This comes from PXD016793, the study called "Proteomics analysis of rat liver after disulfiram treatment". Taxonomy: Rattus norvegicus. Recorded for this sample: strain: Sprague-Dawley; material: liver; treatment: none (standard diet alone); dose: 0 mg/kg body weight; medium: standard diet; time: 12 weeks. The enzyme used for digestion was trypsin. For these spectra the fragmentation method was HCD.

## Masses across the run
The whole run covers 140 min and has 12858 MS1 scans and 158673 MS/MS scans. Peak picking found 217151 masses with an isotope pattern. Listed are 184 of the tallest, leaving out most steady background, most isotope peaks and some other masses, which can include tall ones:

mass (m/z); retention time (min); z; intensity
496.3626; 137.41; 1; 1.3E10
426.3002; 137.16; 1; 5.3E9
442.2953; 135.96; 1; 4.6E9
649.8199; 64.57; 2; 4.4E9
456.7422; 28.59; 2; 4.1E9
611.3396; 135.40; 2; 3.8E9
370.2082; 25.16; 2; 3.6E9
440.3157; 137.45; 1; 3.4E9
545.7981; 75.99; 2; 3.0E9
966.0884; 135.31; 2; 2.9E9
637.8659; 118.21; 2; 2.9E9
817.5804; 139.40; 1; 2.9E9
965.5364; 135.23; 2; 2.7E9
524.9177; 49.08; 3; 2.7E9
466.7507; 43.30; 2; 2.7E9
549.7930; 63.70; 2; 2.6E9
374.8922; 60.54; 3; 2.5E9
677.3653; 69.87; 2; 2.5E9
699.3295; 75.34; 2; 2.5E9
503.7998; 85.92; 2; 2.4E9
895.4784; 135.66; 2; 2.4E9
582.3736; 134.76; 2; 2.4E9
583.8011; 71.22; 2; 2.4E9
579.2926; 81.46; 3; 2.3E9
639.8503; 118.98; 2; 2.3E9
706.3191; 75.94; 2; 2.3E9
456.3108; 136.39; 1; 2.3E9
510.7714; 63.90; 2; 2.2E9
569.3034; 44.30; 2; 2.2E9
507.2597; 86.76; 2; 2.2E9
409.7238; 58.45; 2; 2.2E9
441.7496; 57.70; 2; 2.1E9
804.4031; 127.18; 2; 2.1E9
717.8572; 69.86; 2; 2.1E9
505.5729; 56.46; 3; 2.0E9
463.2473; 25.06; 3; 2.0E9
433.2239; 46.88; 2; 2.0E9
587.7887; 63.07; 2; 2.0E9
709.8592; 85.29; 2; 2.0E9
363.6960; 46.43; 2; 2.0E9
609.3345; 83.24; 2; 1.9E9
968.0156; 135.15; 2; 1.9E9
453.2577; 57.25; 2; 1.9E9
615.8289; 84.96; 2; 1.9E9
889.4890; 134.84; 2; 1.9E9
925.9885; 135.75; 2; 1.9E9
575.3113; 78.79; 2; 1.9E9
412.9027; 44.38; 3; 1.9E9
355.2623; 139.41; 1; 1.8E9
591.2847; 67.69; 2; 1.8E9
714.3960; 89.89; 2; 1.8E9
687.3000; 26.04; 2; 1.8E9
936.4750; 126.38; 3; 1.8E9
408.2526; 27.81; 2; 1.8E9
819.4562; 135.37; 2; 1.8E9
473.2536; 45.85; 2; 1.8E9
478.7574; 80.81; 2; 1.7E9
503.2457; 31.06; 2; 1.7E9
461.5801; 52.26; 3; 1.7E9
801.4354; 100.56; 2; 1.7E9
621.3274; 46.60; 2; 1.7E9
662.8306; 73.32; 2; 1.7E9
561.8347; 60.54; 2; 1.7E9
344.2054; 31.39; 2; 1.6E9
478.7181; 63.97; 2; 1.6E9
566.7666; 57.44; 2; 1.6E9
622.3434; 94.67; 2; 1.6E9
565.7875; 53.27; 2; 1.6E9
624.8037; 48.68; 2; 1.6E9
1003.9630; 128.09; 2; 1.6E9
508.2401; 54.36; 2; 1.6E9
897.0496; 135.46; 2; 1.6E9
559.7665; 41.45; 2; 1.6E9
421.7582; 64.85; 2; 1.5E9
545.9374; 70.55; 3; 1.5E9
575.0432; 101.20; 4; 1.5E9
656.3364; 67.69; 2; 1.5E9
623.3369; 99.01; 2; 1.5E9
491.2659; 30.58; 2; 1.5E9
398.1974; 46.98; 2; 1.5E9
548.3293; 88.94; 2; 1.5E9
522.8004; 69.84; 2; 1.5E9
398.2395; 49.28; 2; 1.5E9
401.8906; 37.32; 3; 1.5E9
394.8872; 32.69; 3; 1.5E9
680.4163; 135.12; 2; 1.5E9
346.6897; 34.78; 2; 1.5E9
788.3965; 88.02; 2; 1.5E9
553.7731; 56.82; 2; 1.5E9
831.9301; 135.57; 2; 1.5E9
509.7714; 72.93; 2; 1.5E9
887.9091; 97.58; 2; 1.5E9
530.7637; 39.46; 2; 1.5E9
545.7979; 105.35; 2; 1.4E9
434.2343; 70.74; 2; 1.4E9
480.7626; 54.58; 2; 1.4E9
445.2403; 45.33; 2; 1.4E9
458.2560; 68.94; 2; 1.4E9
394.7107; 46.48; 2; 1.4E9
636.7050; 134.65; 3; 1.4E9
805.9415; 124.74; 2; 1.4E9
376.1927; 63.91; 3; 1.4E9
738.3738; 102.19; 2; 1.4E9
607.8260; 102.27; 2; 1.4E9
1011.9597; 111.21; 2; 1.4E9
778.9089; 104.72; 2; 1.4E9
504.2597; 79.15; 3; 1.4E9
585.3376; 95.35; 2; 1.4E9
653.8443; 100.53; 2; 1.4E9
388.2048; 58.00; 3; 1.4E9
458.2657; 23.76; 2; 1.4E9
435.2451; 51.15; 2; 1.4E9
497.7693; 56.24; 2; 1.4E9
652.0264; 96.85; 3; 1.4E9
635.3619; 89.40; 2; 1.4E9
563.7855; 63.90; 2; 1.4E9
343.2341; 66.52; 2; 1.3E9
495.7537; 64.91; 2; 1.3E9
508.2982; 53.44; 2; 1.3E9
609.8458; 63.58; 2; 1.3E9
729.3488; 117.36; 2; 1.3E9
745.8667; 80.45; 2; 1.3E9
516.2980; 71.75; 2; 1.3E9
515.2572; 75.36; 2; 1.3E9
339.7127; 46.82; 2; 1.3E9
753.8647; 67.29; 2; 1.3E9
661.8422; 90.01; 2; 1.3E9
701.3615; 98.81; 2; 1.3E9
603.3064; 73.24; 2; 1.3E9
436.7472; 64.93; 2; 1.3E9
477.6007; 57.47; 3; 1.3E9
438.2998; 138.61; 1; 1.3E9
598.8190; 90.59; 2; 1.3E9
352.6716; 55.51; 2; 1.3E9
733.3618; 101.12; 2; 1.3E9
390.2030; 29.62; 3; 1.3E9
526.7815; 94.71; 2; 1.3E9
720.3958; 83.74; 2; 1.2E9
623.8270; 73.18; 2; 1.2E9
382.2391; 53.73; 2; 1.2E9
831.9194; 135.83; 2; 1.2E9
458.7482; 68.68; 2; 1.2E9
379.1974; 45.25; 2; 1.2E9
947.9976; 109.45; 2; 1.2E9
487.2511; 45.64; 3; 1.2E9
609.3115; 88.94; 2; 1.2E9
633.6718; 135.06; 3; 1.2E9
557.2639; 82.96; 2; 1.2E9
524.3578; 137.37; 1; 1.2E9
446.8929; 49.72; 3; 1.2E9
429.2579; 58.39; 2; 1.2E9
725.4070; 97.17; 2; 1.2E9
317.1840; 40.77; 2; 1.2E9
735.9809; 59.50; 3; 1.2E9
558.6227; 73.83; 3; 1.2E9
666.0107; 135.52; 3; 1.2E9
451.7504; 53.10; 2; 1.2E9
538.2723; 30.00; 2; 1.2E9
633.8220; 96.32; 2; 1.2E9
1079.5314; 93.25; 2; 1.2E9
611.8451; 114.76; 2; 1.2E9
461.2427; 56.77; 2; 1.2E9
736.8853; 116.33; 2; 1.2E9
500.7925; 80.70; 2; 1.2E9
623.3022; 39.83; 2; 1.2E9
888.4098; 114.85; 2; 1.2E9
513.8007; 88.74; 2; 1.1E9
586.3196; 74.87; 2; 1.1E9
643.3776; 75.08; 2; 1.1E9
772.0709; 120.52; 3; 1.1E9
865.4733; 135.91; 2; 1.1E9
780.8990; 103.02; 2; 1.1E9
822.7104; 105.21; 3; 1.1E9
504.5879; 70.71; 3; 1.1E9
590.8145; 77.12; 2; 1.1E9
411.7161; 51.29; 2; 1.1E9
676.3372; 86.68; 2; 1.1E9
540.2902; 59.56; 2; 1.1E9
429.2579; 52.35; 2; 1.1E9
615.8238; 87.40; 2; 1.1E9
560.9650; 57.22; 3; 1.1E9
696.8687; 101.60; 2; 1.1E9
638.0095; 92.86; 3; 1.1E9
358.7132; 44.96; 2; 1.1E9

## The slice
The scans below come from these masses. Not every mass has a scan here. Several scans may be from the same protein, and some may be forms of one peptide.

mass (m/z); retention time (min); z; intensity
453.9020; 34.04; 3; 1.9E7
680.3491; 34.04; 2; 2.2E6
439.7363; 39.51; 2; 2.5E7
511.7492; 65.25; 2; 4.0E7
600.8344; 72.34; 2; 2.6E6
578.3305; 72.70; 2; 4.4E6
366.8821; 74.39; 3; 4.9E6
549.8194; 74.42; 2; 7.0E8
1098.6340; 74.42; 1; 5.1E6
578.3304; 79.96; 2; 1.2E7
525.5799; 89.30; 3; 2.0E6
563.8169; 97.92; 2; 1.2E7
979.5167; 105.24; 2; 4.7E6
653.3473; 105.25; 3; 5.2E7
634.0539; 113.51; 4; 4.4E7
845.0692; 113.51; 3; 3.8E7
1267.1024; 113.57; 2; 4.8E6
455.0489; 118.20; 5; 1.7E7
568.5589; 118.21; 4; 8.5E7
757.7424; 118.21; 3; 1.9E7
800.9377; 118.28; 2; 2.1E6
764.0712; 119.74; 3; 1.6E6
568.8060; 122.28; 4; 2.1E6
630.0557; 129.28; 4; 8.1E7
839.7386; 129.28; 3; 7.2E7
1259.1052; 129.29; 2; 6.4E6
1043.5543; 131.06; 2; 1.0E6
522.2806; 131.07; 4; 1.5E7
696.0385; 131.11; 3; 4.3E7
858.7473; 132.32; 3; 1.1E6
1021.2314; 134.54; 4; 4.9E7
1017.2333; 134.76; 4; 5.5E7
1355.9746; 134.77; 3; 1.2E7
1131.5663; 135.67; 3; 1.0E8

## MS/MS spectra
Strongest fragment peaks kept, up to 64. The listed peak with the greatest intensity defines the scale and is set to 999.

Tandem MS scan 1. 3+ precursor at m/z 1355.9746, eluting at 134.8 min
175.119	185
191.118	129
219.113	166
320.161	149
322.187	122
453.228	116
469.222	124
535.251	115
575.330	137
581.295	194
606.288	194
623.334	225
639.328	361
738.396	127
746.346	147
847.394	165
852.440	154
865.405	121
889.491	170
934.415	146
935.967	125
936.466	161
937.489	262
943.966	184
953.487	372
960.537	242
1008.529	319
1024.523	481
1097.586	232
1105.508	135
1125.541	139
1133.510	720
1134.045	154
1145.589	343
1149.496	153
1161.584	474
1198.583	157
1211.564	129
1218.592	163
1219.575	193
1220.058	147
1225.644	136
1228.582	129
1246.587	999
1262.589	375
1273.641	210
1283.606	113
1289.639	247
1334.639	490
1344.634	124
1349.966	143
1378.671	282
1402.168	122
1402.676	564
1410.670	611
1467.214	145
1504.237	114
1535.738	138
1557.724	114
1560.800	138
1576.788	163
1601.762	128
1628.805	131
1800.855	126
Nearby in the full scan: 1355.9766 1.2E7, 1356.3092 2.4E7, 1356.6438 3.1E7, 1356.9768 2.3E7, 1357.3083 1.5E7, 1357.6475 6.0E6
Ions assigned: [(175.12, "y1+"), (322.19, "y2+"), (469.22, "y3+"), (639.33, "y5+"), (738.40, "y6+"), (852.44, "y7+"), (953.49, "y8+"), (1024.52, "y9+"), (1161.58, "y10+"), (581.30, "y10++"), (1289.64, "y11+"), (1576.79, "y14+"), (943.97, "y16++"), (1410.67, "y25++"), (1467.21, "y26++"), (1535.74, "y27++"), (219.11, "b2+"), (320.16, "b3+"), (535.25, "b5+"), (606.29, "b6+"), (865.41, "b9+"), (1133.51, "b11+"), (1246.59, "b12+"), (1628.81, "b16+"), (1800.86, "b18+"), (575.33, "y5-CH4SO+"), (889.49, "y8-CH4SO+"), (936.47, "y8-NH3+"), (1097.59, "y10-CH4SO+"), (1225.64, "y11-CH4SO+"), (1378.67, "y25-CH4SO++"), (746.35, "b8-H2O+"), (847.39, "b9-H2O+"), (1228.58, "b12-H2O+"), (191.12, "a2+"), (1105.51, "a11+"), (1218.59, "a12+"), (1334.64, "parent-CH4SO+++"), (1349.97, "parent-H2O+++")]
Suggested sequence: AFTSQASATMHLPATIGDYTDFYSSLQHATNVGIM(ox)FR, high

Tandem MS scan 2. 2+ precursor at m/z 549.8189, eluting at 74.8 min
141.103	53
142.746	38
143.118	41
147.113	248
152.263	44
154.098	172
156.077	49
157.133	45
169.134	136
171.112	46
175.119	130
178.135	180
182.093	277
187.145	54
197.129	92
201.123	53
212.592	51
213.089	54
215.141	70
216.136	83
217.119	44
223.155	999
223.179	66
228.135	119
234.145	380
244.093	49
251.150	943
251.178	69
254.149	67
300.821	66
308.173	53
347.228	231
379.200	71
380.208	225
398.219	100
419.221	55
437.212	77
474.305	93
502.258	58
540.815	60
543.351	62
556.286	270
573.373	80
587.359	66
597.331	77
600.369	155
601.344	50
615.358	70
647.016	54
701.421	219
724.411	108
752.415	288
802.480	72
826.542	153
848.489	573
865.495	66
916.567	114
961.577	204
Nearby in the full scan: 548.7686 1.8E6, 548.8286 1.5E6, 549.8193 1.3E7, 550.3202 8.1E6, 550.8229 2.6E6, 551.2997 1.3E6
Ions assigned: [(147.11, "y1+"), (234.15, "y2+"), (347.23, "y3+"), (543.35, "y5+"), (600.37, "y6+"), (701.42, "y7+"), (848.49, "y8+"), (961.58, "y9+"), (251.15, "b2+"), (398.22, "b3+"), (556.29, "b5+"), (752.42, "b7+"), (865.50, "b8+"), (216.14, "y2-H2O+"), (217.12, "y2-NH3+"), (380.21, "b3-H2O+"), (223.16, "a2+"), (724.41, "a7+"), (540.82, "parent-H2O++"), (169.13, "internal-PV-CO"), (197.13, "internal-PV"), (201.12, "internal-LS"), (254.15, "internal-GPV")]
Suggested sequence: HLFTGPVLSK, high

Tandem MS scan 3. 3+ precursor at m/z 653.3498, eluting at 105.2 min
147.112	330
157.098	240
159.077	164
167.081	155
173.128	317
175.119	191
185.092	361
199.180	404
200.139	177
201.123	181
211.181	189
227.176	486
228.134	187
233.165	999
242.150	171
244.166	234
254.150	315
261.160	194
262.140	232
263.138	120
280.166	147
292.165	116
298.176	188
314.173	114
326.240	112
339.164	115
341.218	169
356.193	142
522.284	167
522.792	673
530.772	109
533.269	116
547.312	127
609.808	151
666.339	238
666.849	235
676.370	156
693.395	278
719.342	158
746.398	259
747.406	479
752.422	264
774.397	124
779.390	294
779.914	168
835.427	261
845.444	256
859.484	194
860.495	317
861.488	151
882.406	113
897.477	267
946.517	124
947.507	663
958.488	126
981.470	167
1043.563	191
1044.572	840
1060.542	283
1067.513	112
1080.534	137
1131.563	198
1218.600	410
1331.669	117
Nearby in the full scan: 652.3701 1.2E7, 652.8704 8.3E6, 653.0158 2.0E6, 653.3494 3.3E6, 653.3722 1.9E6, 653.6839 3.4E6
Ions assigned: [(147.11, "y1+"), (262.14, "y2+"), (533.27, "y4+"), (774.40, "y6+"), (845.44, "y7+"), (1060.54, "y9+"), (530.77, "y9++"), (1131.56, "y10+"), (1218.60, "y11+"), (609.81, "y11++"), (1331.67, "y12+"), (666.34, "y12++"), (779.91, "y14++"), (159.08, "b2+"), (835.43, "y15-NH3++"), (254.15, "b3-H2O+"), (897.48, "b17-H2O++"), (244.17, "a3+"), (341.22, "internal-NLL"), (356.19, "internal-LQN")]
Suggested sequence: ASLQNLLSASQAQLRDDK, high

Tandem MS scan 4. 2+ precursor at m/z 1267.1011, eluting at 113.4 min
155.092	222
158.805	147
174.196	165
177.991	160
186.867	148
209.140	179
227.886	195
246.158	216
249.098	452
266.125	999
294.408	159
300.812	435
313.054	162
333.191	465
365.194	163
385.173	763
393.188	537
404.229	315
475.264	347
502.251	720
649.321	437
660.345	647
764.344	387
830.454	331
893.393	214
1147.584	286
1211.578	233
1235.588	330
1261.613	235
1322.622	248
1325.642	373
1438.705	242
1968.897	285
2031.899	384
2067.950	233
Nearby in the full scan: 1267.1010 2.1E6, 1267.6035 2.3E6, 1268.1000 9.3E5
Ions assigned: [(333.19, "y2+"), (404.23, "y3+"), (475.26, "y4+"), (660.35, "y6+"), (830.45, "y8+"), (1211.58, "y11+"), (1325.64, "y12+"), (1438.71, "y13+"), (266.13, "b2+"), (502.25, "b4+"), (649.32, "b5+"), (764.34, "b6+"), (893.39, "b7+"), (1322.62, "b11+"), (1147.58, "y11-CH4SO+"), (249.10, "b2-NH3+"), (385.17, "b3-H2O+"), (365.19, "internal-QHV")]
Suggested sequence: HQHVFDETTLNSFM(ox)GLGQAAWK, high

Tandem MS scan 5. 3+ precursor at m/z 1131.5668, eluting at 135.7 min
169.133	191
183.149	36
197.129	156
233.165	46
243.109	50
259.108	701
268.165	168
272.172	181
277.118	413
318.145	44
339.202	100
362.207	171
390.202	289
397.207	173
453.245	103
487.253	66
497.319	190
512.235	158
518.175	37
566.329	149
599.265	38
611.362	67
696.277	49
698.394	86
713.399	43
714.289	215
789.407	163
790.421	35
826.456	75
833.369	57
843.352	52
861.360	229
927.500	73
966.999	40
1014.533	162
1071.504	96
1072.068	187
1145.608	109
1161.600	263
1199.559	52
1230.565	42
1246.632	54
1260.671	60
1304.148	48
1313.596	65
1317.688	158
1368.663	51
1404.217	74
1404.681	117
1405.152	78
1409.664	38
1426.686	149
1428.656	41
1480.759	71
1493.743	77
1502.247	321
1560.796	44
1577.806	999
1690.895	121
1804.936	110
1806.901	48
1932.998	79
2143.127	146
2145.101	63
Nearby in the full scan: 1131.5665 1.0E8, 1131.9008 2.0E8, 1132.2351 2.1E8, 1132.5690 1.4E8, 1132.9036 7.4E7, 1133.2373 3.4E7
Ions assigned: [(272.17, "y2+"), (497.32, "y4+"), (611.36, "y5+"), (698.39, "y6+"), (826.46, "y7+"), (927.50, "y8+"), (1014.53, "y9+"), (1161.60, "y10+"), (1260.67, "y11+"), (1317.69, "y12+"), (1480.76, "y13+"), (1577.81, "y14+"), (789.41, "y14++"), (1690.90, "y15+"), (1804.94, "y16+"), (1933.00, "y17+"), (967.00, "y17++"), (2143.13, "y19+"), (1072.07, "y19++"), (1145.61, "y20++"), (1246.63, "y22++"), (1304.15, "y23++"), (1368.66, "y24++"), (1502.25, "y27++"), (277.12, "b2+"), (390.20, "b3+"), (487.25, "b4+"), (1493.74, "y27-NH3++"), (259.11, "b2-H2O+"), (362.21, "a3+"), (169.13, "internal-PV-CO"), (197.13, "internal-PV"), (243.11, "internal-QN"), (268.17, "internal-PVA"), (318.15, "internal-PYG"), (339.20, "internal-PIQ"), (397.21, "internal-PVAE"), (453.25, "internal-PIQN"), (512.24, "internal-PVAED"), (566.33, "internal-PIQNL"), (599.27, "internal-PVAEDS")]
Suggested sequence: (ac)-SFIPVAEDSDFPIQNLPYGVFSTQSNPKPR, high

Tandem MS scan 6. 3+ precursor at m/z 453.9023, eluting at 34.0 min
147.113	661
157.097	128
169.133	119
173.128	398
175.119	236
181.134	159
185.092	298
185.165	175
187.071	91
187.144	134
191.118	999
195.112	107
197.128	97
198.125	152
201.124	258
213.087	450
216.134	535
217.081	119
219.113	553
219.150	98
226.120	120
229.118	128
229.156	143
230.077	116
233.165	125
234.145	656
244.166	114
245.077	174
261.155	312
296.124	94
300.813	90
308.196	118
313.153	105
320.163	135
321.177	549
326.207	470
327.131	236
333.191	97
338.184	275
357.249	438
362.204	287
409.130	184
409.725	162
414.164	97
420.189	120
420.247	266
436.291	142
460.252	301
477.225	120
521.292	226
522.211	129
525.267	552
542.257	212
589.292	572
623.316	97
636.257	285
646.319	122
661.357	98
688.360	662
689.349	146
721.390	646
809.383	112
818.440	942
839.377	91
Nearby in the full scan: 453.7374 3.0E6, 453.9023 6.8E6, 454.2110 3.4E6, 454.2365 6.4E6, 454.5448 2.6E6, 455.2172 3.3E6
Ions assigned: [(147.11, "y1+"), (234.15, "y2+"), (362.20, "y4+"), (525.27, "y5+"), (721.39, "y7+"), (818.44, "y8+"), (409.73, "y8++"), (213.09, "b2+"), (327.13, "b3+"), (414.16, "b4+"), (542.26, "b5+"), (320.16, "b6++"), (216.13, "y2-H2O+"), (623.32, "y12-NH3++"), (185.09, "a2+")]
Suggested sequence: PDNSKPPVYGASK, high

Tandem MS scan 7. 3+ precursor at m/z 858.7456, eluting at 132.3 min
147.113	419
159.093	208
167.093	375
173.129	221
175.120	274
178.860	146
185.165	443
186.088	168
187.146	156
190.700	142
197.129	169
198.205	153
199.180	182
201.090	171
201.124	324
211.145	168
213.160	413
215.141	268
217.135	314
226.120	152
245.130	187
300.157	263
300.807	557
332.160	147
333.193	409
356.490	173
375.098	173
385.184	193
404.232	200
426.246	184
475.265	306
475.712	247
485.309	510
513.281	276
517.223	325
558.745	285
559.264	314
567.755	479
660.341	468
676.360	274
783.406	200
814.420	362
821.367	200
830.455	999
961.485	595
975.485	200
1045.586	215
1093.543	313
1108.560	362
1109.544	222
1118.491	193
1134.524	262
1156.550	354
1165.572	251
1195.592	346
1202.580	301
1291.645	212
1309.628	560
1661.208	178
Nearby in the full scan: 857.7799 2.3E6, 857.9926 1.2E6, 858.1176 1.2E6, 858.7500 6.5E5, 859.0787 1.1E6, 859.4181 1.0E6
Ions assigned: [(147.11, "y1+"), (333.19, "y2+"), (404.23, "y3+"), (475.27, "y4+"), (660.34, "y6+"), (830.46, "y8+"), (961.49, "y9+"), (1108.56, "y10+"), (1195.59, "y11+"), (1309.63, "y12+"), (559.26, "b4+"), (821.37, "b6+"), (475.71, "b7++"), (1291.65, "y12-H2O+"), (517.22, "b8-H2O++"), (567.76, "b9-H2O++"), (167.09, "a1+"), (186.09, "internal-GQ"), (197.13, "internal-TL-H2O"), (215.14, "internal-TL"), (159.09, "imm W")]
Suggested sequence: H(cam)QHVFDETTLNSFMGLGQAAWK, low; or HQH(cam)VFDETTLNSFMGLGQAAWK, very low

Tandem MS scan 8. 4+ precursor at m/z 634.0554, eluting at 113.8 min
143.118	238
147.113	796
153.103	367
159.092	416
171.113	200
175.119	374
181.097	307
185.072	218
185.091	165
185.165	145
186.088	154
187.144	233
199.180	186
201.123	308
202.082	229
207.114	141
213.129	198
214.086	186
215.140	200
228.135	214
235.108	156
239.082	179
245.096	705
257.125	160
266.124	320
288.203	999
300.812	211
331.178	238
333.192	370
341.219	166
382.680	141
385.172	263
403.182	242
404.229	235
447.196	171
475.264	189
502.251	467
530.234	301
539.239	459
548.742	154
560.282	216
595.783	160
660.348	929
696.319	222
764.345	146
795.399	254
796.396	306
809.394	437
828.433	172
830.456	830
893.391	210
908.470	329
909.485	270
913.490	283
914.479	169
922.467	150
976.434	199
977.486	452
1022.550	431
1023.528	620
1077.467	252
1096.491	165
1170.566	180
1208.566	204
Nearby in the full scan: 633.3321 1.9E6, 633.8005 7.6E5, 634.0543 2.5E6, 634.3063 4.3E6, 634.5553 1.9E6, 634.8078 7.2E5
Same neutral mass as scan 4, in a different charge state and at about the same time. Shared peaks include scan 4's b4+, b6+, b7+, y2+, y3+, y4+, y6+ and y8+.
Ions assigned: [(147.11, "y1+"), (333.19, "y2+"), (404.23, "y3+"), (475.26, "y4+"), (660.35, "y6+"), (830.46, "y8+"), (977.49, "y9+"), (266.12, "b2+"), (403.18, "b3+"), (502.25, "b4+"), (764.35, "b6+"), (382.68, "b6++"), (893.39, "b7+"), (447.20, "b7++"), (1208.57, "b10+"), (913.49, "y9-CH4SO+"), (385.17, "b3-H2O+"), (976.43, "b8-H2O+"), (1077.47, "b9-H2O+"), (539.24, "b9-H2O++"), (595.78, "b10-H2O++"), (696.32, "b12-H2O++"), (143.12, "internal-GL-CO"), (171.11, "internal-GL"), (186.09, "internal-GQ"), (187.14, "internal-TL-CO"), (202.08, "internal-NS"), (207.11, "internal-SF-CO"), (215.14, "internal-TL"), (228.14, "internal-LN"), (235.11, "internal-SF"), (257.13, "internal-GQA"), (159.09, "imm W")]
Suggested sequence: HQHVFDETTLNSFM(ox)GLGQAAWK, high

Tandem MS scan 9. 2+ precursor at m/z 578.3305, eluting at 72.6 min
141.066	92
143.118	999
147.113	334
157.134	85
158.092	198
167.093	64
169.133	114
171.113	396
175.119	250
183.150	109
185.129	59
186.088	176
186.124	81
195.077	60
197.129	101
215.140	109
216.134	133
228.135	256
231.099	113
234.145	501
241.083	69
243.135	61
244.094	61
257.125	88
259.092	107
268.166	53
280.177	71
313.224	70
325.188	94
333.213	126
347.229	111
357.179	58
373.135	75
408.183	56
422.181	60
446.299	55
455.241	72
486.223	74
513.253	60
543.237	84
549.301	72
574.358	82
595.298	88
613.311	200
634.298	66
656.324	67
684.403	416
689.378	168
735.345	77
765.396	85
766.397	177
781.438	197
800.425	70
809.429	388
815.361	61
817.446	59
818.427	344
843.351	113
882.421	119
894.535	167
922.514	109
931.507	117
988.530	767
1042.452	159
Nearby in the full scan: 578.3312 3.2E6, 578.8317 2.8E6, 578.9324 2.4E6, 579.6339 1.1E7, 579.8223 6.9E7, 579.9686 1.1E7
Ions assigned: [(147.11, "y1+"), (234.15, "y2+"), (347.23, "y3+"), (446.30, "y4+"), (455.24, "b3+"), (613.31, "b5+"), (809.43, "b7+"), (922.51, "b8+"), (216.13, "y2-H2O+"), (595.30, "b5-H2O+"), (167.09, "a1+"), (280.18, "a2+"), (781.44, "a7+")]
Suggested sequence: H(cam)LFTGPVLSK, low; or (cam)-HLFTGPVLSK, very low

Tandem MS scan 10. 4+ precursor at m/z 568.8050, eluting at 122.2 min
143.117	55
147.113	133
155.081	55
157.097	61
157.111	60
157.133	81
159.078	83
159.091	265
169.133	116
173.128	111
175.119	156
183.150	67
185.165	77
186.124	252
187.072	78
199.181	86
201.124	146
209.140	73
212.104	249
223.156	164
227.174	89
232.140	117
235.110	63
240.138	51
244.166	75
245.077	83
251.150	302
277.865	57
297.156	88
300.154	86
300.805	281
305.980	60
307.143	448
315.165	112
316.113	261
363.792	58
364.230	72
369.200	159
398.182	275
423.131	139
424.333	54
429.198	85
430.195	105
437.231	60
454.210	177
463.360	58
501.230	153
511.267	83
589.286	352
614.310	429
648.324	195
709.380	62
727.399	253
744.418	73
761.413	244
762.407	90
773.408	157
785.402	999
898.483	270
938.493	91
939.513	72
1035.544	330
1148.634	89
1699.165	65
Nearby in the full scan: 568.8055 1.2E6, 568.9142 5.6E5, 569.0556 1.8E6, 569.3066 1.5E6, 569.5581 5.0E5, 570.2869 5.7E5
Ions assigned: [(175.12, "y1+"), (232.14, "y2+"), (369.20, "y3+"), (589.29, "y5+"), (785.40, "y7+"), (898.48, "y8+"), (1035.54, "y9+"), (1148.63, "y10+"), (773.41, "y13++"), (186.12, "b2+"), (315.17, "b3+"), (430.20, "b4+"), (501.23, "b5+"), (614.31, "b6+"), (727.40, "b7+"), (938.49, "b9+"), (297.16, "b3-H2O+"), (709.38, "b7-H2O+"), (157.10, "internal-VG"), (159.08, "internal-N(deam)A-CO"), (187.07, "internal-N(deam)A"), (199.18, "internal-LL-CO"), (212.10, "internal-PN"), (223.16, "internal-LH-CO"), (227.17, "internal-LL"), (245.08, "internal-EN(deam)"), (251.15, "internal-LH"), (300.15, "internal-N(deam)AL"), (316.11, "internal-EN(deam)A"), (398.18, "internal-PNW"), (429.20, "internal-EN(deam)AL"), (437.23, "internal-WLH"), (511.27, "internal-LPNW"), (648.32, "internal-PNWLH"), (761.41, "internal-PNWLHL"), (159.09, "imm W")]
Suggested sequence: GKEN(deam)ALLPNWLHLPVGYHGR, high

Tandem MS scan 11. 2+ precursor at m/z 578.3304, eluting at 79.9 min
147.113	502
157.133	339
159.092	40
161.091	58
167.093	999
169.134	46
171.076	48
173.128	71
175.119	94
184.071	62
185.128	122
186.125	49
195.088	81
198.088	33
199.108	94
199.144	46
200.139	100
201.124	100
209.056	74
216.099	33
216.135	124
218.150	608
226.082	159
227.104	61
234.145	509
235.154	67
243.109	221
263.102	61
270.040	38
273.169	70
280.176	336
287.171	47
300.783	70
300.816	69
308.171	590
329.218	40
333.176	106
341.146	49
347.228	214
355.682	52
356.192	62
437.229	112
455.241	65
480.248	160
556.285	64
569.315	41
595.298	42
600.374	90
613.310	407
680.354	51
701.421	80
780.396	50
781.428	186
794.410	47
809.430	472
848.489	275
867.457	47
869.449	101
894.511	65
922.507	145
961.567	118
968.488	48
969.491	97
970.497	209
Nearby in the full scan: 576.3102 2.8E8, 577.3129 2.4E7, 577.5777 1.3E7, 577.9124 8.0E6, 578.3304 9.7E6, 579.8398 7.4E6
Relative to scan 2, this peptide measures about 57.02 Da heavier. The peaks in common include scan 2's y1+, y2+, y3+, y6+, y7+, y8+ and y9+. Moved by the same mass: scan 2's b2+ to 308.17, b3+ to 455.24, b5+ to 613.31, b7+ to 809.43, b8+ to 922.51.
Ions assigned: [(147.11, "y1+"), (234.15, "y2+"), (347.23, "y3+"), (600.37, "y6+"), (701.42, "y7+"), (848.49, "y8+"), (961.57, "y9+"), (308.17, "b2+"), (455.24, "b3+"), (556.29, "b4+"), (613.31, "b5+"), (355.68, "b6++"), (809.43, "b7+"), (922.51, "b8+"), (216.14, "y2-H2O+"), (329.22, "y3-H2O+"), (437.23, "b3-H2O+"), (595.30, "b5-H2O+"), (167.09, "a1+"), (280.18, "a2+"), (569.32, "parent-H2O++"), (173.13, "internal-LS-CO"), (201.12, "internal-LS")]
Suggested sequence: H(cam)LFTGPVLSK, low; or (cam)-HLFTGPVLSK, very low

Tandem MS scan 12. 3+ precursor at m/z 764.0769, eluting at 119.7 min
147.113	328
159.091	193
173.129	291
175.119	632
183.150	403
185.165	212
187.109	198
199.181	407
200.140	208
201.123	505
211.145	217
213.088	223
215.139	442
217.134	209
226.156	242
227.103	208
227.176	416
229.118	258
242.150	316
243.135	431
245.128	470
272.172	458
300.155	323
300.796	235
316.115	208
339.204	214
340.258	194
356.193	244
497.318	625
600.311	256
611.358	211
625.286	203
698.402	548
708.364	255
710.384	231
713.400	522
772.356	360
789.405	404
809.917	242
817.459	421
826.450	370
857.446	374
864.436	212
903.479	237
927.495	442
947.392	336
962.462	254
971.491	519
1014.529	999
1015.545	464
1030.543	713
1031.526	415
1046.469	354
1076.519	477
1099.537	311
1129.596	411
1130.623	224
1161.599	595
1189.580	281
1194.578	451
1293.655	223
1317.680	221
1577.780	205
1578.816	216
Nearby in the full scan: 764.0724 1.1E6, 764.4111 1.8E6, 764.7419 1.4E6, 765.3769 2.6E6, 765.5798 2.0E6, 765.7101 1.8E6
Against scan 5, the neutral mass is about 1102.47 Da lighter. Shared peaks include scan 5's y6+, y7+, y8+, y9+, y10+, y12+, y14+ and y14++.
Ions assigned: [(175.12, "y1+"), (272.17, "y2+"), (497.32, "y4+"), (611.36, "y5+"), (698.40, "y6+"), (826.45, "y7+"), (927.50, "y8+"), (1014.53, "y9+"), (1161.60, "y10+"), (1317.68, "y12+"), (1577.78, "y14+"), (789.41, "y14++"), (245.13, "b2+"), (600.31, "b5+"), (713.40, "b6+"), (1030.54, "b9+"), (1129.60, "b10+"), (217.13, "a2+"), (339.20, "internal-PIQ"), (356.19, "internal-IQN")]
Suggested sequence: FPIQNLPYGVFSTQSNPKPR, fairly high

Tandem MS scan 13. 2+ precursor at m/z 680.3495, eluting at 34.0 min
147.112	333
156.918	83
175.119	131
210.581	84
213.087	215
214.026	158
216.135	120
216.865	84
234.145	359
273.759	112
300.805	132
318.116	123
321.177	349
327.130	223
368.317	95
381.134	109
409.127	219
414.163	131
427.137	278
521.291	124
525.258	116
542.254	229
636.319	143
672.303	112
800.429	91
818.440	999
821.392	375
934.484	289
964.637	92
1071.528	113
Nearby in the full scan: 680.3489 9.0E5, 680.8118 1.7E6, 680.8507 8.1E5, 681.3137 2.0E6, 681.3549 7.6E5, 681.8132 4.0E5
The same neutral mass as scan 6, at another charge and at about the same time. Recurring here: that scan's b2+, b3+, b4+, b5+, y1+, y2+, y5+ and y8+.
Ions assigned: [(147.11, "y1+"), (234.15, "y2+"), (525.26, "y5+"), (818.44, "y8+"), (213.09, "b2+"), (327.13, "b3+"), (414.16, "b4+"), (542.25, "b5+"), (216.14, "y2-H2O+"), (800.43, "y8-H2O+")]
Suggested sequence: PDNSKPPVYGASK, high

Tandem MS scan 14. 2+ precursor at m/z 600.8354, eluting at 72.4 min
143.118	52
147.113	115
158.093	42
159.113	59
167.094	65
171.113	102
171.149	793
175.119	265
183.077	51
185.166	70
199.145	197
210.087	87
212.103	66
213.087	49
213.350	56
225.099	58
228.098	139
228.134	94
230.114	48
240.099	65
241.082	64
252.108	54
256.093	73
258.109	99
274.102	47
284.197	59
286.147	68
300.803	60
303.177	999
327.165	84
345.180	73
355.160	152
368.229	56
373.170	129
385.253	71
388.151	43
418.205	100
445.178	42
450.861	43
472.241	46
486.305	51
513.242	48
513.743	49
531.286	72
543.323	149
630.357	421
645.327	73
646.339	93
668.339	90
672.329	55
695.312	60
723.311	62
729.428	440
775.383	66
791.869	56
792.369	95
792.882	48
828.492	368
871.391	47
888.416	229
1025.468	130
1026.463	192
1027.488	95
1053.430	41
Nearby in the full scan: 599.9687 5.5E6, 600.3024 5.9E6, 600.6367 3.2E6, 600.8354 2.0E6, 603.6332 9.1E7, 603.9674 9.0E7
Ions assigned: [(175.12, "y1+"), (385.25, "y3+"), (486.31, "y4+"), (543.32, "y5+"), (630.36, "y6+"), (729.43, "y7+"), (828.49, "y8+"), (274.10, "b3+"), (373.17, "b4+"), (472.24, "b5+"), (158.09, "y1-NH3+"), (368.23, "y3-NH3+"), (256.09, "b3-H2O+"), (355.16, "b4-H2O+")]
Suggested sequence: (fo)-ASSVVVSGTPIR, low; or AS(fo)SVVVSGTPIR, very low; or ASS(fo)VVVSGTPIR, very low

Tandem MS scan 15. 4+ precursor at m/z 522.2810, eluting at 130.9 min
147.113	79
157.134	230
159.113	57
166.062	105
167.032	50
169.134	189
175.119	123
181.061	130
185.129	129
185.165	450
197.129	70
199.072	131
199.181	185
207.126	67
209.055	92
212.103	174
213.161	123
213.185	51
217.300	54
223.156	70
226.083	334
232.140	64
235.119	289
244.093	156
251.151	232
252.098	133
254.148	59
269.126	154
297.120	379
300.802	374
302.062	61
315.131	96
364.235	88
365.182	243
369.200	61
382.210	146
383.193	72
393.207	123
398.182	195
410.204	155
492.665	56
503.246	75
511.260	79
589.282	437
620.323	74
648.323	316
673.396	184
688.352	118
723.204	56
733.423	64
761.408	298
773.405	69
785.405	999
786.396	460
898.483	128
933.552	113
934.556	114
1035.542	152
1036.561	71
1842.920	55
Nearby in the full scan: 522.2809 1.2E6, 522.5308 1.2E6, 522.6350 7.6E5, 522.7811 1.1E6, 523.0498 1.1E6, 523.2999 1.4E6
Relative to scan 10, the neutral mass is about 186.10 Da lighter. The peaks in common include that scan's y1+, y2+, y3+, y5+, y7+, y8+, y9+ and y13++. Shifted by that mass: that scan's b4+ to 244.09 (b2+ here), b5+ to 315.13 (b3+ here).
Ions assigned: [(175.12, "y1+"), (232.14, "y2+"), (369.20, "y3+"), (589.28, "y5+"), (688.35, "y6+"), (785.41, "y7+"), (393.21, "y7++"), (898.48, "y8+"), (1035.54, "y9+"), (773.41, "y13++"), (244.09, "b2+"), (315.13, "b3+"), (226.08, "b2-H2O+"), (297.12, "b3-H2O+"), (410.20, "b4-H2O+"), (254.15, "internal-PVG"), (364.24, "internal-LHL"), (398.18, "internal-PNW"), (648.32, "internal-PNWLH"), (761.41, "internal-PNWLHL")]
Suggested sequence: ENALLPNWLHLPVGYHGR, high

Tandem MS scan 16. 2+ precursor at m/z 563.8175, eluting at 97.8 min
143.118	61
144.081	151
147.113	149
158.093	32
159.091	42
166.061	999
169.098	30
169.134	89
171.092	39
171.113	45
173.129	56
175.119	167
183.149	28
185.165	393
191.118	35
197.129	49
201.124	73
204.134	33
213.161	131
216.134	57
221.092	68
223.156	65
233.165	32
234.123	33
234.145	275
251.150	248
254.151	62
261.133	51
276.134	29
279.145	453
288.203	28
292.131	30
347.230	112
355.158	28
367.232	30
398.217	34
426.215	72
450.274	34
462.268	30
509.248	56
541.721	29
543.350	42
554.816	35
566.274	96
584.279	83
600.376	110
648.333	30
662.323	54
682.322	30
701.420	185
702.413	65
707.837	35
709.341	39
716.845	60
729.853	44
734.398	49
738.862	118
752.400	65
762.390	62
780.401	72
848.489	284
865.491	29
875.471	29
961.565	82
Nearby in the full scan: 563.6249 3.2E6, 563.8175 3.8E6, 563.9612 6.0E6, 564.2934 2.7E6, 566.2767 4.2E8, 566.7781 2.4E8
Against scan 2, this peptide measures about 28.00 Da heavier. The peaks in common include scan 2's y1+, y2+, y3+, y5+, y6+, y7+, y8+ and y9+. Moved by the same mass: scan 2's b2+ to 279.15, b3+ to 426.22, b5+ to 584.28, b7+ to 780.40.
Ions assigned: [(147.11, "y1+"), (234.15, "y2+"), (347.23, "y3+"), (543.35, "y5+"), (600.38, "y6+"), (701.42, "y7+"), (848.49, "y8+"), (961.57, "y9+"), (166.06, "b1+"), (279.15, "b2+"), (426.22, "b3+"), (584.28, "b5+"), (780.40, "b7+"), (216.13, "y2-H2O+"), (261.13, "b2-H2O+"), (509.25, "b4-H2O+"), (566.27, "b5-H2O+"), (762.39, "b7-H2O+"), (875.47, "b8-H2O+"), (251.15, "a2+"), (398.22, "a3+"), (554.82, "parent-H2O++"), (169.13, "internal-PV-CO"), (173.13, "internal-LS-CO"), (185.17, "internal-VL-CO"), (197.13, "internal-PV"), (201.12, "internal-LS"), (213.16, "internal-VL"), (254.15, "internal-GPV"), (367.23, "internal-GPVL")]
Suggested sequence: (fo)-HLFTGPVLSK, fairly high

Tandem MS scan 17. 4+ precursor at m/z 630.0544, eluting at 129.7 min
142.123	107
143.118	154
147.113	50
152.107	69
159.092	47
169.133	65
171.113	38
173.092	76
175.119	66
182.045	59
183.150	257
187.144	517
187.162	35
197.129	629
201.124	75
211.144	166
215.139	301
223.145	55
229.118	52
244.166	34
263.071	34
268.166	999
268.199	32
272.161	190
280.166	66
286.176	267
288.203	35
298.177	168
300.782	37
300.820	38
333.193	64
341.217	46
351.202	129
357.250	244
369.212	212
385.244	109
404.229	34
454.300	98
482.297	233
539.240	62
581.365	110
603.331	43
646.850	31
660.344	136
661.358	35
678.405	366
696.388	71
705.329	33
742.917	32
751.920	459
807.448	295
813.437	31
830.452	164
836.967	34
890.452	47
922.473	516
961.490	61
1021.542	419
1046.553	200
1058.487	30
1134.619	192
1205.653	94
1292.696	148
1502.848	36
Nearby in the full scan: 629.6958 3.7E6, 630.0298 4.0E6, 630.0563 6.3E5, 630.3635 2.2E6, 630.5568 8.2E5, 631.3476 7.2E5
Compared with scan 4, the neutral mass is about 16.00 Da lighter. Recurring here: scan 4's y2+, y3+, y6+ and y8+.
Ions assigned: [(147.11, "y1+"), (333.19, "y2+"), (404.23, "y3+"), (603.33, "y5+"), (660.34, "y6+"), (830.45, "y8+"), (961.49, "y9+"), (705.33, "b12++"), (813.44, "y8-NH3+"), (539.24, "b9-H2O++"), (159.09, "imm W")]
Suggested sequence: HQHVFDETTLNSFMGLGQAAWK, fairly high

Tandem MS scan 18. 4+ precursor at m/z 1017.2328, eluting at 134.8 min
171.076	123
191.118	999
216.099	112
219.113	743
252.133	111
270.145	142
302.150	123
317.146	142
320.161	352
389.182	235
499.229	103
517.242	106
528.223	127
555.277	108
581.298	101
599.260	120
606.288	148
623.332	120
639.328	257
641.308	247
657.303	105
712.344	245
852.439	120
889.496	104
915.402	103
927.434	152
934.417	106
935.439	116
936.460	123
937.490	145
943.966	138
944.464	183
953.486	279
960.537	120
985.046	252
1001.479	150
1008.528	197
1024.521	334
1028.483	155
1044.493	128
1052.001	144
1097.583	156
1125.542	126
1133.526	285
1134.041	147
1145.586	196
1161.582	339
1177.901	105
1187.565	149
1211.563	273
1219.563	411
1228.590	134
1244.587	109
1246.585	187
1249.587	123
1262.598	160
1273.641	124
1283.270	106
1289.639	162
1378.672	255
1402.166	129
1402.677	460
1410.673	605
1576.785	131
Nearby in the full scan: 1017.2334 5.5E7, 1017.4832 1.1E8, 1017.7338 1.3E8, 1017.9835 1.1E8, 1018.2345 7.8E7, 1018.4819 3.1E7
The same neutral mass as scan 1, in a different charge state and at about the same time. The peaks in common include scan 1's y8+, y9+, y10+, y10++, y11+, y14+, y16++ and y25++.
Ions assigned: [(639.33, "y5+"), (852.44, "y7+"), (953.49, "y8+"), (1024.52, "y9+"), (1161.58, "y10+"), (581.30, "y10++"), (1289.64, "y11+"), (1576.79, "y14+"), (943.97, "y16++"), (1001.48, "y17++"), (1052.00, "y18++"), (1219.56, "y21++"), (1410.67, "y25++"), (1177.90, "y32+++"), (1249.59, "y34+++"), (1283.27, "y35+++"), (219.11, "b2+"), (320.16, "b3+"), (606.29, "b6+"), (1246.59, "b12+"), (936.46, "y8-NH3+"), (1097.58, "y10-CH4SO+"), (935.44, "y16-NH3++"), (1187.57, "y21-CH4SO++"), (1378.67, "y25-CH4SO++"), (1402.17, "y25-NH3++"), (302.15, "b3-H2O+"), (389.18, "b4-H2O+"), (517.24, "b5-H2O+"), (1228.59, "b12-H2O+"), (191.12, "a2+"), (216.10, "internal-SQ"), (252.13, "internal-PAT-H2O"), (270.15, "internal-PAT"), (317.15, "internal-TSQ"), (555.28, "internal-PATIGD"), (944.46, "y16++ isotope")]
Suggested sequence: AFTSQASATMHLPATIGDYTDFYSSLQHATNVGIM(ox)FR, fairly high

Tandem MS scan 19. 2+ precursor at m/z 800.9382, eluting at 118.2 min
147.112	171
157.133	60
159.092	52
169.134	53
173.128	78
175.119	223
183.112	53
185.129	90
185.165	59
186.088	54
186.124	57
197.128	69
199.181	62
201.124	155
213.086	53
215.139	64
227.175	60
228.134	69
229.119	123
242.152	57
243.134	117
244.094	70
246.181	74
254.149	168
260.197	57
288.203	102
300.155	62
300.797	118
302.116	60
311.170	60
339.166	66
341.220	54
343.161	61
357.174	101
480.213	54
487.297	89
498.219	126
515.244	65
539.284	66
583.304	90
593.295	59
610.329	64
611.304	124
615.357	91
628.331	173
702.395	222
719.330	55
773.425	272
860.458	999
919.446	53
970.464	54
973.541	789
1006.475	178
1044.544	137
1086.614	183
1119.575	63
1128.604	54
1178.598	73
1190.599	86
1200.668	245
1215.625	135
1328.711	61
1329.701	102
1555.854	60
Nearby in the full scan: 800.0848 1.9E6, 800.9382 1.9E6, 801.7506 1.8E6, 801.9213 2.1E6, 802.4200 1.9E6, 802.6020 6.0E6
Ions assigned: [(175.12, "y1+"), (288.20, "y2+"), (487.30, "y4+"), (615.36, "y5+"), (702.40, "y6+"), (773.43, "y7+"), (860.46, "y8+"), (973.54, "y9+"), (1086.61, "y10+"), (1200.67, "y11+"), (1329.70, "y12+"), (515.24, "b5+"), (628.33, "b6+"), (254.15, "b3-H2O+"), (498.22, "b5-NH3+"), (611.30, "b6-NH3+"), (173.13, "internal-SL-CO"), (183.11, "internal-SL-H2O"), (199.18, "internal-LL-CO"), (201.12, "internal-SL"), (215.14, "internal-LQ(deam)-CO"), (227.18, "internal-LL"), (228.13, "internal-NL"), (242.15, "internal-QL"), (243.13, "internal-LQ(deam)"), (244.09, "internal-Q(deam)N"), (341.22, "internal-NLL"), (357.17, "internal-LQ(deam)N")]
Suggested sequence: ASLQ(deam)NLLSASQAQLR, high

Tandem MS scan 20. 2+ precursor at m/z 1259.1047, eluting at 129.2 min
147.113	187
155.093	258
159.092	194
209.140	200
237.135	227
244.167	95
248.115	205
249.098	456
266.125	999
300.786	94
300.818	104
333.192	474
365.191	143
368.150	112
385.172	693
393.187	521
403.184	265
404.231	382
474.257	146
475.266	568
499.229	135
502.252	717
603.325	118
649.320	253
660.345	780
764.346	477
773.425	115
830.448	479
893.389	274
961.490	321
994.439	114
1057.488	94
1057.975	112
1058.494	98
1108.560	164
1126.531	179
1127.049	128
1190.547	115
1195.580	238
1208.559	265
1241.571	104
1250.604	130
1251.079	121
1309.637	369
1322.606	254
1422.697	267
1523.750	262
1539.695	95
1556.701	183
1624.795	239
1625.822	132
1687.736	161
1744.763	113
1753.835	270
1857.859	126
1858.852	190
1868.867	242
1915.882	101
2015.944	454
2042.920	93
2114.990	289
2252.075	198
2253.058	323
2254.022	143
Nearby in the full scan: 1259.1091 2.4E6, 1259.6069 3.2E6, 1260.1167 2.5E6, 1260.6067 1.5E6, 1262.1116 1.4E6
The same neutral mass as scan 17, at another charge and at about the same time. The peaks in common include that scan's y1+, y2+, y3+, y5+, y6+, y8+ and y9+.
Ions assigned: [(147.11, "y1+"), (333.19, "y2+"), (404.23, "y3+"), (475.27, "y4+"), (603.33, "y5+"), (660.35, "y6+"), (773.43, "y7+"), (830.45, "y8+"), (961.49, "y9+"), (1108.56, "y10+"), (1195.58, "y11+"), (1309.64, "y12+"), (1422.70, "y13+"), (1523.75, "y14+"), (1624.80, "y15+"), (1753.84, "y16+"), (1868.87, "y17+"), (2015.94, "y18+"), (2114.99, "y19+"), (2252.08, "y20+"), (1126.53, "y20++"), (266.13, "b2+"), (403.18, "b3+"), (502.25, "b4+"), (649.32, "b5+"), (764.35, "b6+"), (893.39, "b7+"), (994.44, "b8+"), (1208.56, "b10+"), (1322.61, "b11+"), (1556.70, "b13+"), (1687.74, "b14+"), (1744.76, "b15+"), (1857.86, "b16+"), (2042.92, "b18+"), (1057.49, "b19++"), (248.12, "b2-H2O+"), (249.10, "b2-NH3+"), (385.17, "b3-H2O+"), (1190.55, "b10-H2O+"), (1539.70, "b13-NH3+"), (474.26, "a4+"), (1250.60, "parent-NH3++"), (209.14, "internal-HV-CO"), (237.14, "internal-HV"), (365.19, "internal-QHV"), (499.23, "internal-HVFD"), (159.09, "imm W"), (1858.85, "b16+ isotope")]
Suggested sequence: HQHVFDETTLNSFMGLGQAAWK, high

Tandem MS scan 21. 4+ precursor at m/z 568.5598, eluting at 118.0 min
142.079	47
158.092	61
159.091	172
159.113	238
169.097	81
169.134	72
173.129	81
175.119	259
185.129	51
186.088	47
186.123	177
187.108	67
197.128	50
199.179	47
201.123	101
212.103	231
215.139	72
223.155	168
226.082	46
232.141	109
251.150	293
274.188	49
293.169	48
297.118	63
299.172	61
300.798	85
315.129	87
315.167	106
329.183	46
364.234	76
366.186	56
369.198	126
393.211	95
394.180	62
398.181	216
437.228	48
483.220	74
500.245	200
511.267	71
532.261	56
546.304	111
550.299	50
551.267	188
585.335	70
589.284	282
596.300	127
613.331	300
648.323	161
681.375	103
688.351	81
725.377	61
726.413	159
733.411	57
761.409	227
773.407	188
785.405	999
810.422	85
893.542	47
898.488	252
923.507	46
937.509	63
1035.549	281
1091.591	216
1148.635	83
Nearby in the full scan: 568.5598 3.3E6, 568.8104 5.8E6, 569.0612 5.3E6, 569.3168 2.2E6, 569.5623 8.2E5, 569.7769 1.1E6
Compared with scan 10, this peptide measures about 0.98 Da lighter. Shared peaks include that scan's y2+, y3+, y5+, y7+, y8+, y9+, y10+ and y13++. Moved by the same mass: that scan's b5+ to 500.25, b6+ to 613.33, b7+ to 726.41, b9+ to 937.51.
Ions assigned: [(175.12, "y1+"), (232.14, "y2+"), (369.20, "y3+"), (532.26, "y4+"), (589.28, "y5+"), (688.35, "y6+"), (785.41, "y7+"), (898.49, "y8+"), (1035.55, "y9+"), (1148.64, "y10+"), (773.41, "y13++"), (186.12, "b2+"), (315.17, "b3+"), (500.25, "b5+"), (613.33, "b6+"), (726.41, "b7+"), (937.51, "b9+"), (158.09, "y1-NH3+"), (169.10, "b2-NH3+"), (483.22, "b5-NH3+"), (596.30, "b6-NH3+"), (585.34, "a6+"), (169.13, "internal-PV-CO"), (185.13, "internal-AL"), (186.09, "internal-NA"), (197.13, "internal-PV"), (212.10, "internal-PN"), (223.16, "internal-LH-CO"), (251.15, "internal-LH"), (297.12, "internal-ENA-H2O"), (299.17, "internal-NAL"), (315.13, "internal-ENA"), (364.23, "internal-LHL"), (398.18, "internal-PNW"), (437.23, "internal-WLH"), (511.27, "internal-LPNW"), (648.32, "internal-PNWLH"), (761.41, "internal-PNWLHL"), (159.09, "imm W")]
Suggested sequence: GKENALLPNWLHLPVGYHGR, high

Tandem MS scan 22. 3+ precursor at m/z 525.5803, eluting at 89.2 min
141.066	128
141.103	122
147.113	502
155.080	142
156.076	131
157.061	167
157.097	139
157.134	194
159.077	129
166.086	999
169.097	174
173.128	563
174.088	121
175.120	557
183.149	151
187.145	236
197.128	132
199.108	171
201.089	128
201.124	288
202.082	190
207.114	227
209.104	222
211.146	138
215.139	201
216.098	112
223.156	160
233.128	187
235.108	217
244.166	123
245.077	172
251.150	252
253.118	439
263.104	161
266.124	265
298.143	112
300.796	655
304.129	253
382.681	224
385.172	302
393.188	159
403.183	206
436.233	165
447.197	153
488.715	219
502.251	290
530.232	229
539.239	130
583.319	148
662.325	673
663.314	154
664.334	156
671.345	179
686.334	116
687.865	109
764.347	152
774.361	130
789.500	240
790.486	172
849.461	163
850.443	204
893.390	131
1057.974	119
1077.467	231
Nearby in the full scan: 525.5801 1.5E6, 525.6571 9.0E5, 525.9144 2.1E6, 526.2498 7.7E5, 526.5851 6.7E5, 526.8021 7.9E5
Against scan 20, this peptide measures about 942.48 Da lighter. The peaks in common include scan 20's b2+, b3+, b4+, b6+ and b7+. Moved by the same mass: that scan's y10+ to 166.09 (y1+ here).
Ions assigned: [(166.09, "y1+"), (253.12, "y2+"), (266.12, "b2+"), (403.18, "b3+"), (502.25, "b4+"), (764.35, "b6+"), (382.68, "b6++"), (893.39, "b7+"), (447.20, "b7++"), (235.11, "y2-H2O+"), (664.33, "y6-H2O+"), (385.17, "b3-H2O+"), (488.72, "b8-H2O++"), (1077.47, "b9-H2O+"), (539.24, "b9-H2O++")]
Suggested sequence: HQHVFDETTLNSF, high

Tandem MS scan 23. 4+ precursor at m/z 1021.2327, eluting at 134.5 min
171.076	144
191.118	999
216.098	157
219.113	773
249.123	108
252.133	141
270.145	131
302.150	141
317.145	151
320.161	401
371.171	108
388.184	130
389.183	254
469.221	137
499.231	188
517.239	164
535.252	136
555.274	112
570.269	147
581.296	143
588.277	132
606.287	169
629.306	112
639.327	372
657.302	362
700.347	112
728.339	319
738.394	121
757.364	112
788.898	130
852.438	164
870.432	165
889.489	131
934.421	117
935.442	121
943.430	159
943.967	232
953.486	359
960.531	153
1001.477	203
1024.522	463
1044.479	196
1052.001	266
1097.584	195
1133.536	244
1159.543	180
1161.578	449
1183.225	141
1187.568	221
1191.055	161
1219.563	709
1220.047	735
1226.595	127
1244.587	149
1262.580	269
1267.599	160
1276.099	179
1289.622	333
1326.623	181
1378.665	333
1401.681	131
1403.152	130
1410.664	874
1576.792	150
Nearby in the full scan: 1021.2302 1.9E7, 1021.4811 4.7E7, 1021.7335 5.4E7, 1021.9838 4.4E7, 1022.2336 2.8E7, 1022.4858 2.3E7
Against scan 18, this peptide measures about 16.00 Da heavier. Shared peaks include scan 18's y10+, y10++, y14+, y16++, y17++, y18++, y21++ and y25++. Shifted by that mass, divided by the ion's charge: scan 18's b12+ to 1262.58, y32+++ to 1183.23.
Ions assigned: [(469.22, "y3+"), (639.33, "y5+"), (738.39, "y6+"), (852.44, "y7+"), (953.49, "y8+"), (1024.52, "y9+"), (1161.58, "y10+"), (581.30, "y10++"), (1576.79, "y14+"), (788.90, "y14++"), (870.43, "y15++"), (943.97, "y16++"), (1001.48, "y17++"), (1052.00, "y18++"), (1133.54, "y19++"), (1191.06, "y20++"), (1219.56, "y21++"), (1276.10, "y22++"), (1326.62, "y23++"), (1410.66, "y25++"), (1159.54, "y31+++"), (1183.23, "y32+++"), (219.11, "b2+"), (320.16, "b3+"), (535.25, "b5+"), (606.29, "b6+"), (1262.58, "b12+"), (889.49, "y8-CH4SO+"), (960.53, "y9-CH4SO+"), (1097.58, "y10-CH4SO+"), (935.44, "y16-NH3++"), (1267.60, "y22-NH3++"), (1378.67, "y25-CH4SO++"), (302.15, "b3-H2O+"), (389.18, "b4-H2O+"), (517.24, "b5-H2O+"), (588.28, "b6-H2O+"), (757.36, "b15-H2O++"), (191.12, "a2+"), (216.10, "internal-SQ"), (249.12, "internal-FT"), (252.13, "internal-PAT-H2O"), (270.15, "internal-PAT"), (317.15, "internal-TSQ"), (388.18, "internal-TSQA"), (499.23, "internal-TM(ox)HL"), (555.27, "internal-PATIGD")]
Suggested sequence: AFTSQASATM(ox)HLPATIGDYTDFYSSLQHATNVGIM(ox)FR, high

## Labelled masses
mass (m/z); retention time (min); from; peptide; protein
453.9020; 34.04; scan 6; PDNSKPPVYGASK; Fah
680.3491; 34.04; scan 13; PDNSKPPVYGASK; Fah
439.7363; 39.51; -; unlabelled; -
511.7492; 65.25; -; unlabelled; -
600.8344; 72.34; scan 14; (fo)-ASSVVVSGTPIR (site uncertain); Fah
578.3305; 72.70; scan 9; H(cam)LFTGPVLSK (only a guess); Fah, if the peptide is right
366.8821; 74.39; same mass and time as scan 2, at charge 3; HLFTGPVLSK; Fah
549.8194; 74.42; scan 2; HLFTGPVLSK; Fah
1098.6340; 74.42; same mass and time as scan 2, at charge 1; HLFTGPVLSK; Fah
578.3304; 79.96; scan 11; H(cam)LFTGPVLSK (site uncertain); Fah
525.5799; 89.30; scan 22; HQHVFDETTLNSF; Fah
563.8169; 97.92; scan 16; (fo)-HLFTGPVLSK; Fah
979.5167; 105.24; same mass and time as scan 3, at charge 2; ASLQNLLSASQAQLRDDK; Fah
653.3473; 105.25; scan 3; ASLQNLLSASQAQLRDDK; Fah
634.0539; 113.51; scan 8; HQHVFDETTLNSFM(ox)GLGQAAWK; Fah
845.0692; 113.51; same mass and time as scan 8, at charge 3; HQHVFDETTLNSFM(ox)GLGQAAWK; Fah
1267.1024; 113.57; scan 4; HQHVFDETTLNSFM(ox)GLGQAAWK; Fah
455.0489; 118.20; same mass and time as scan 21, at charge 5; GKENALLPNWLHLPVGYHGR; Fah
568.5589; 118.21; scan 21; GKENALLPNWLHLPVGYHGR; Fah
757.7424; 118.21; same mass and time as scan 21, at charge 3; GKENALLPNWLHLPVGYHGR; Fah
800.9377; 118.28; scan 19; ASLQ(deam)NLLSASQAQLR; Fah
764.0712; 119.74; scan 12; FPIQNLPYGVFSTQSNPKPR; Fah
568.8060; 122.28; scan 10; GKEN(deam)ALLPNWLHLPVGYHGR; Fah
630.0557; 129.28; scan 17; HQHVFDETTLNSFMGLGQAAWK; Fah
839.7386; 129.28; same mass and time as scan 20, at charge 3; HQHVFDETTLNSFMGLGQAAWK; Fah
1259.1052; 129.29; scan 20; HQHVFDETTLNSFMGLGQAAWK; Fah
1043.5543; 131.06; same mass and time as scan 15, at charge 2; ENALLPNWLHLPVGYHGR; Fah
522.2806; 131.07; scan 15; ENALLPNWLHLPVGYHGR; Fah
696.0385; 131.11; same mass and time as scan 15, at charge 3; ENALLPNWLHLPVGYHGR; Fah
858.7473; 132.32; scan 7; H(cam)QHVFDETTLNSFMGLGQAAWK (only a guess); Fah, if the peptide is right
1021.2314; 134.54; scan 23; AFTSQASATM(ox)HLPATIGDYTDFYSSLQHATNVGIM(ox)FR; Fah
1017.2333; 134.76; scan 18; AFTSQASATMHLPATIGDYTDFYSSLQHATNVGIM(ox)FR; Fah
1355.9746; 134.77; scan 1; AFTSQASATMHLPATIGDYTDFYSSLQHATNVGIM(ox)FR; Fah
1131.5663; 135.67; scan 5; (ac)-SFIPVAEDSDFPIQNLPYGVFSTQSNPKPR; Fah

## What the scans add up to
- Scans 1, 2, 3, 4, 5, 6, 8, 10, 11, 12, 13, 14, 15, 16, 17, 18, 19, 20, 21, 22 and 23: 12 peptides of Fumarylacetoacetase (Fah, P25093). These scans cover residues 2-31, 48-79, 83-100, 106-174 and 182-194 of its 419 residues. Scans 7 and 9 may belong here too.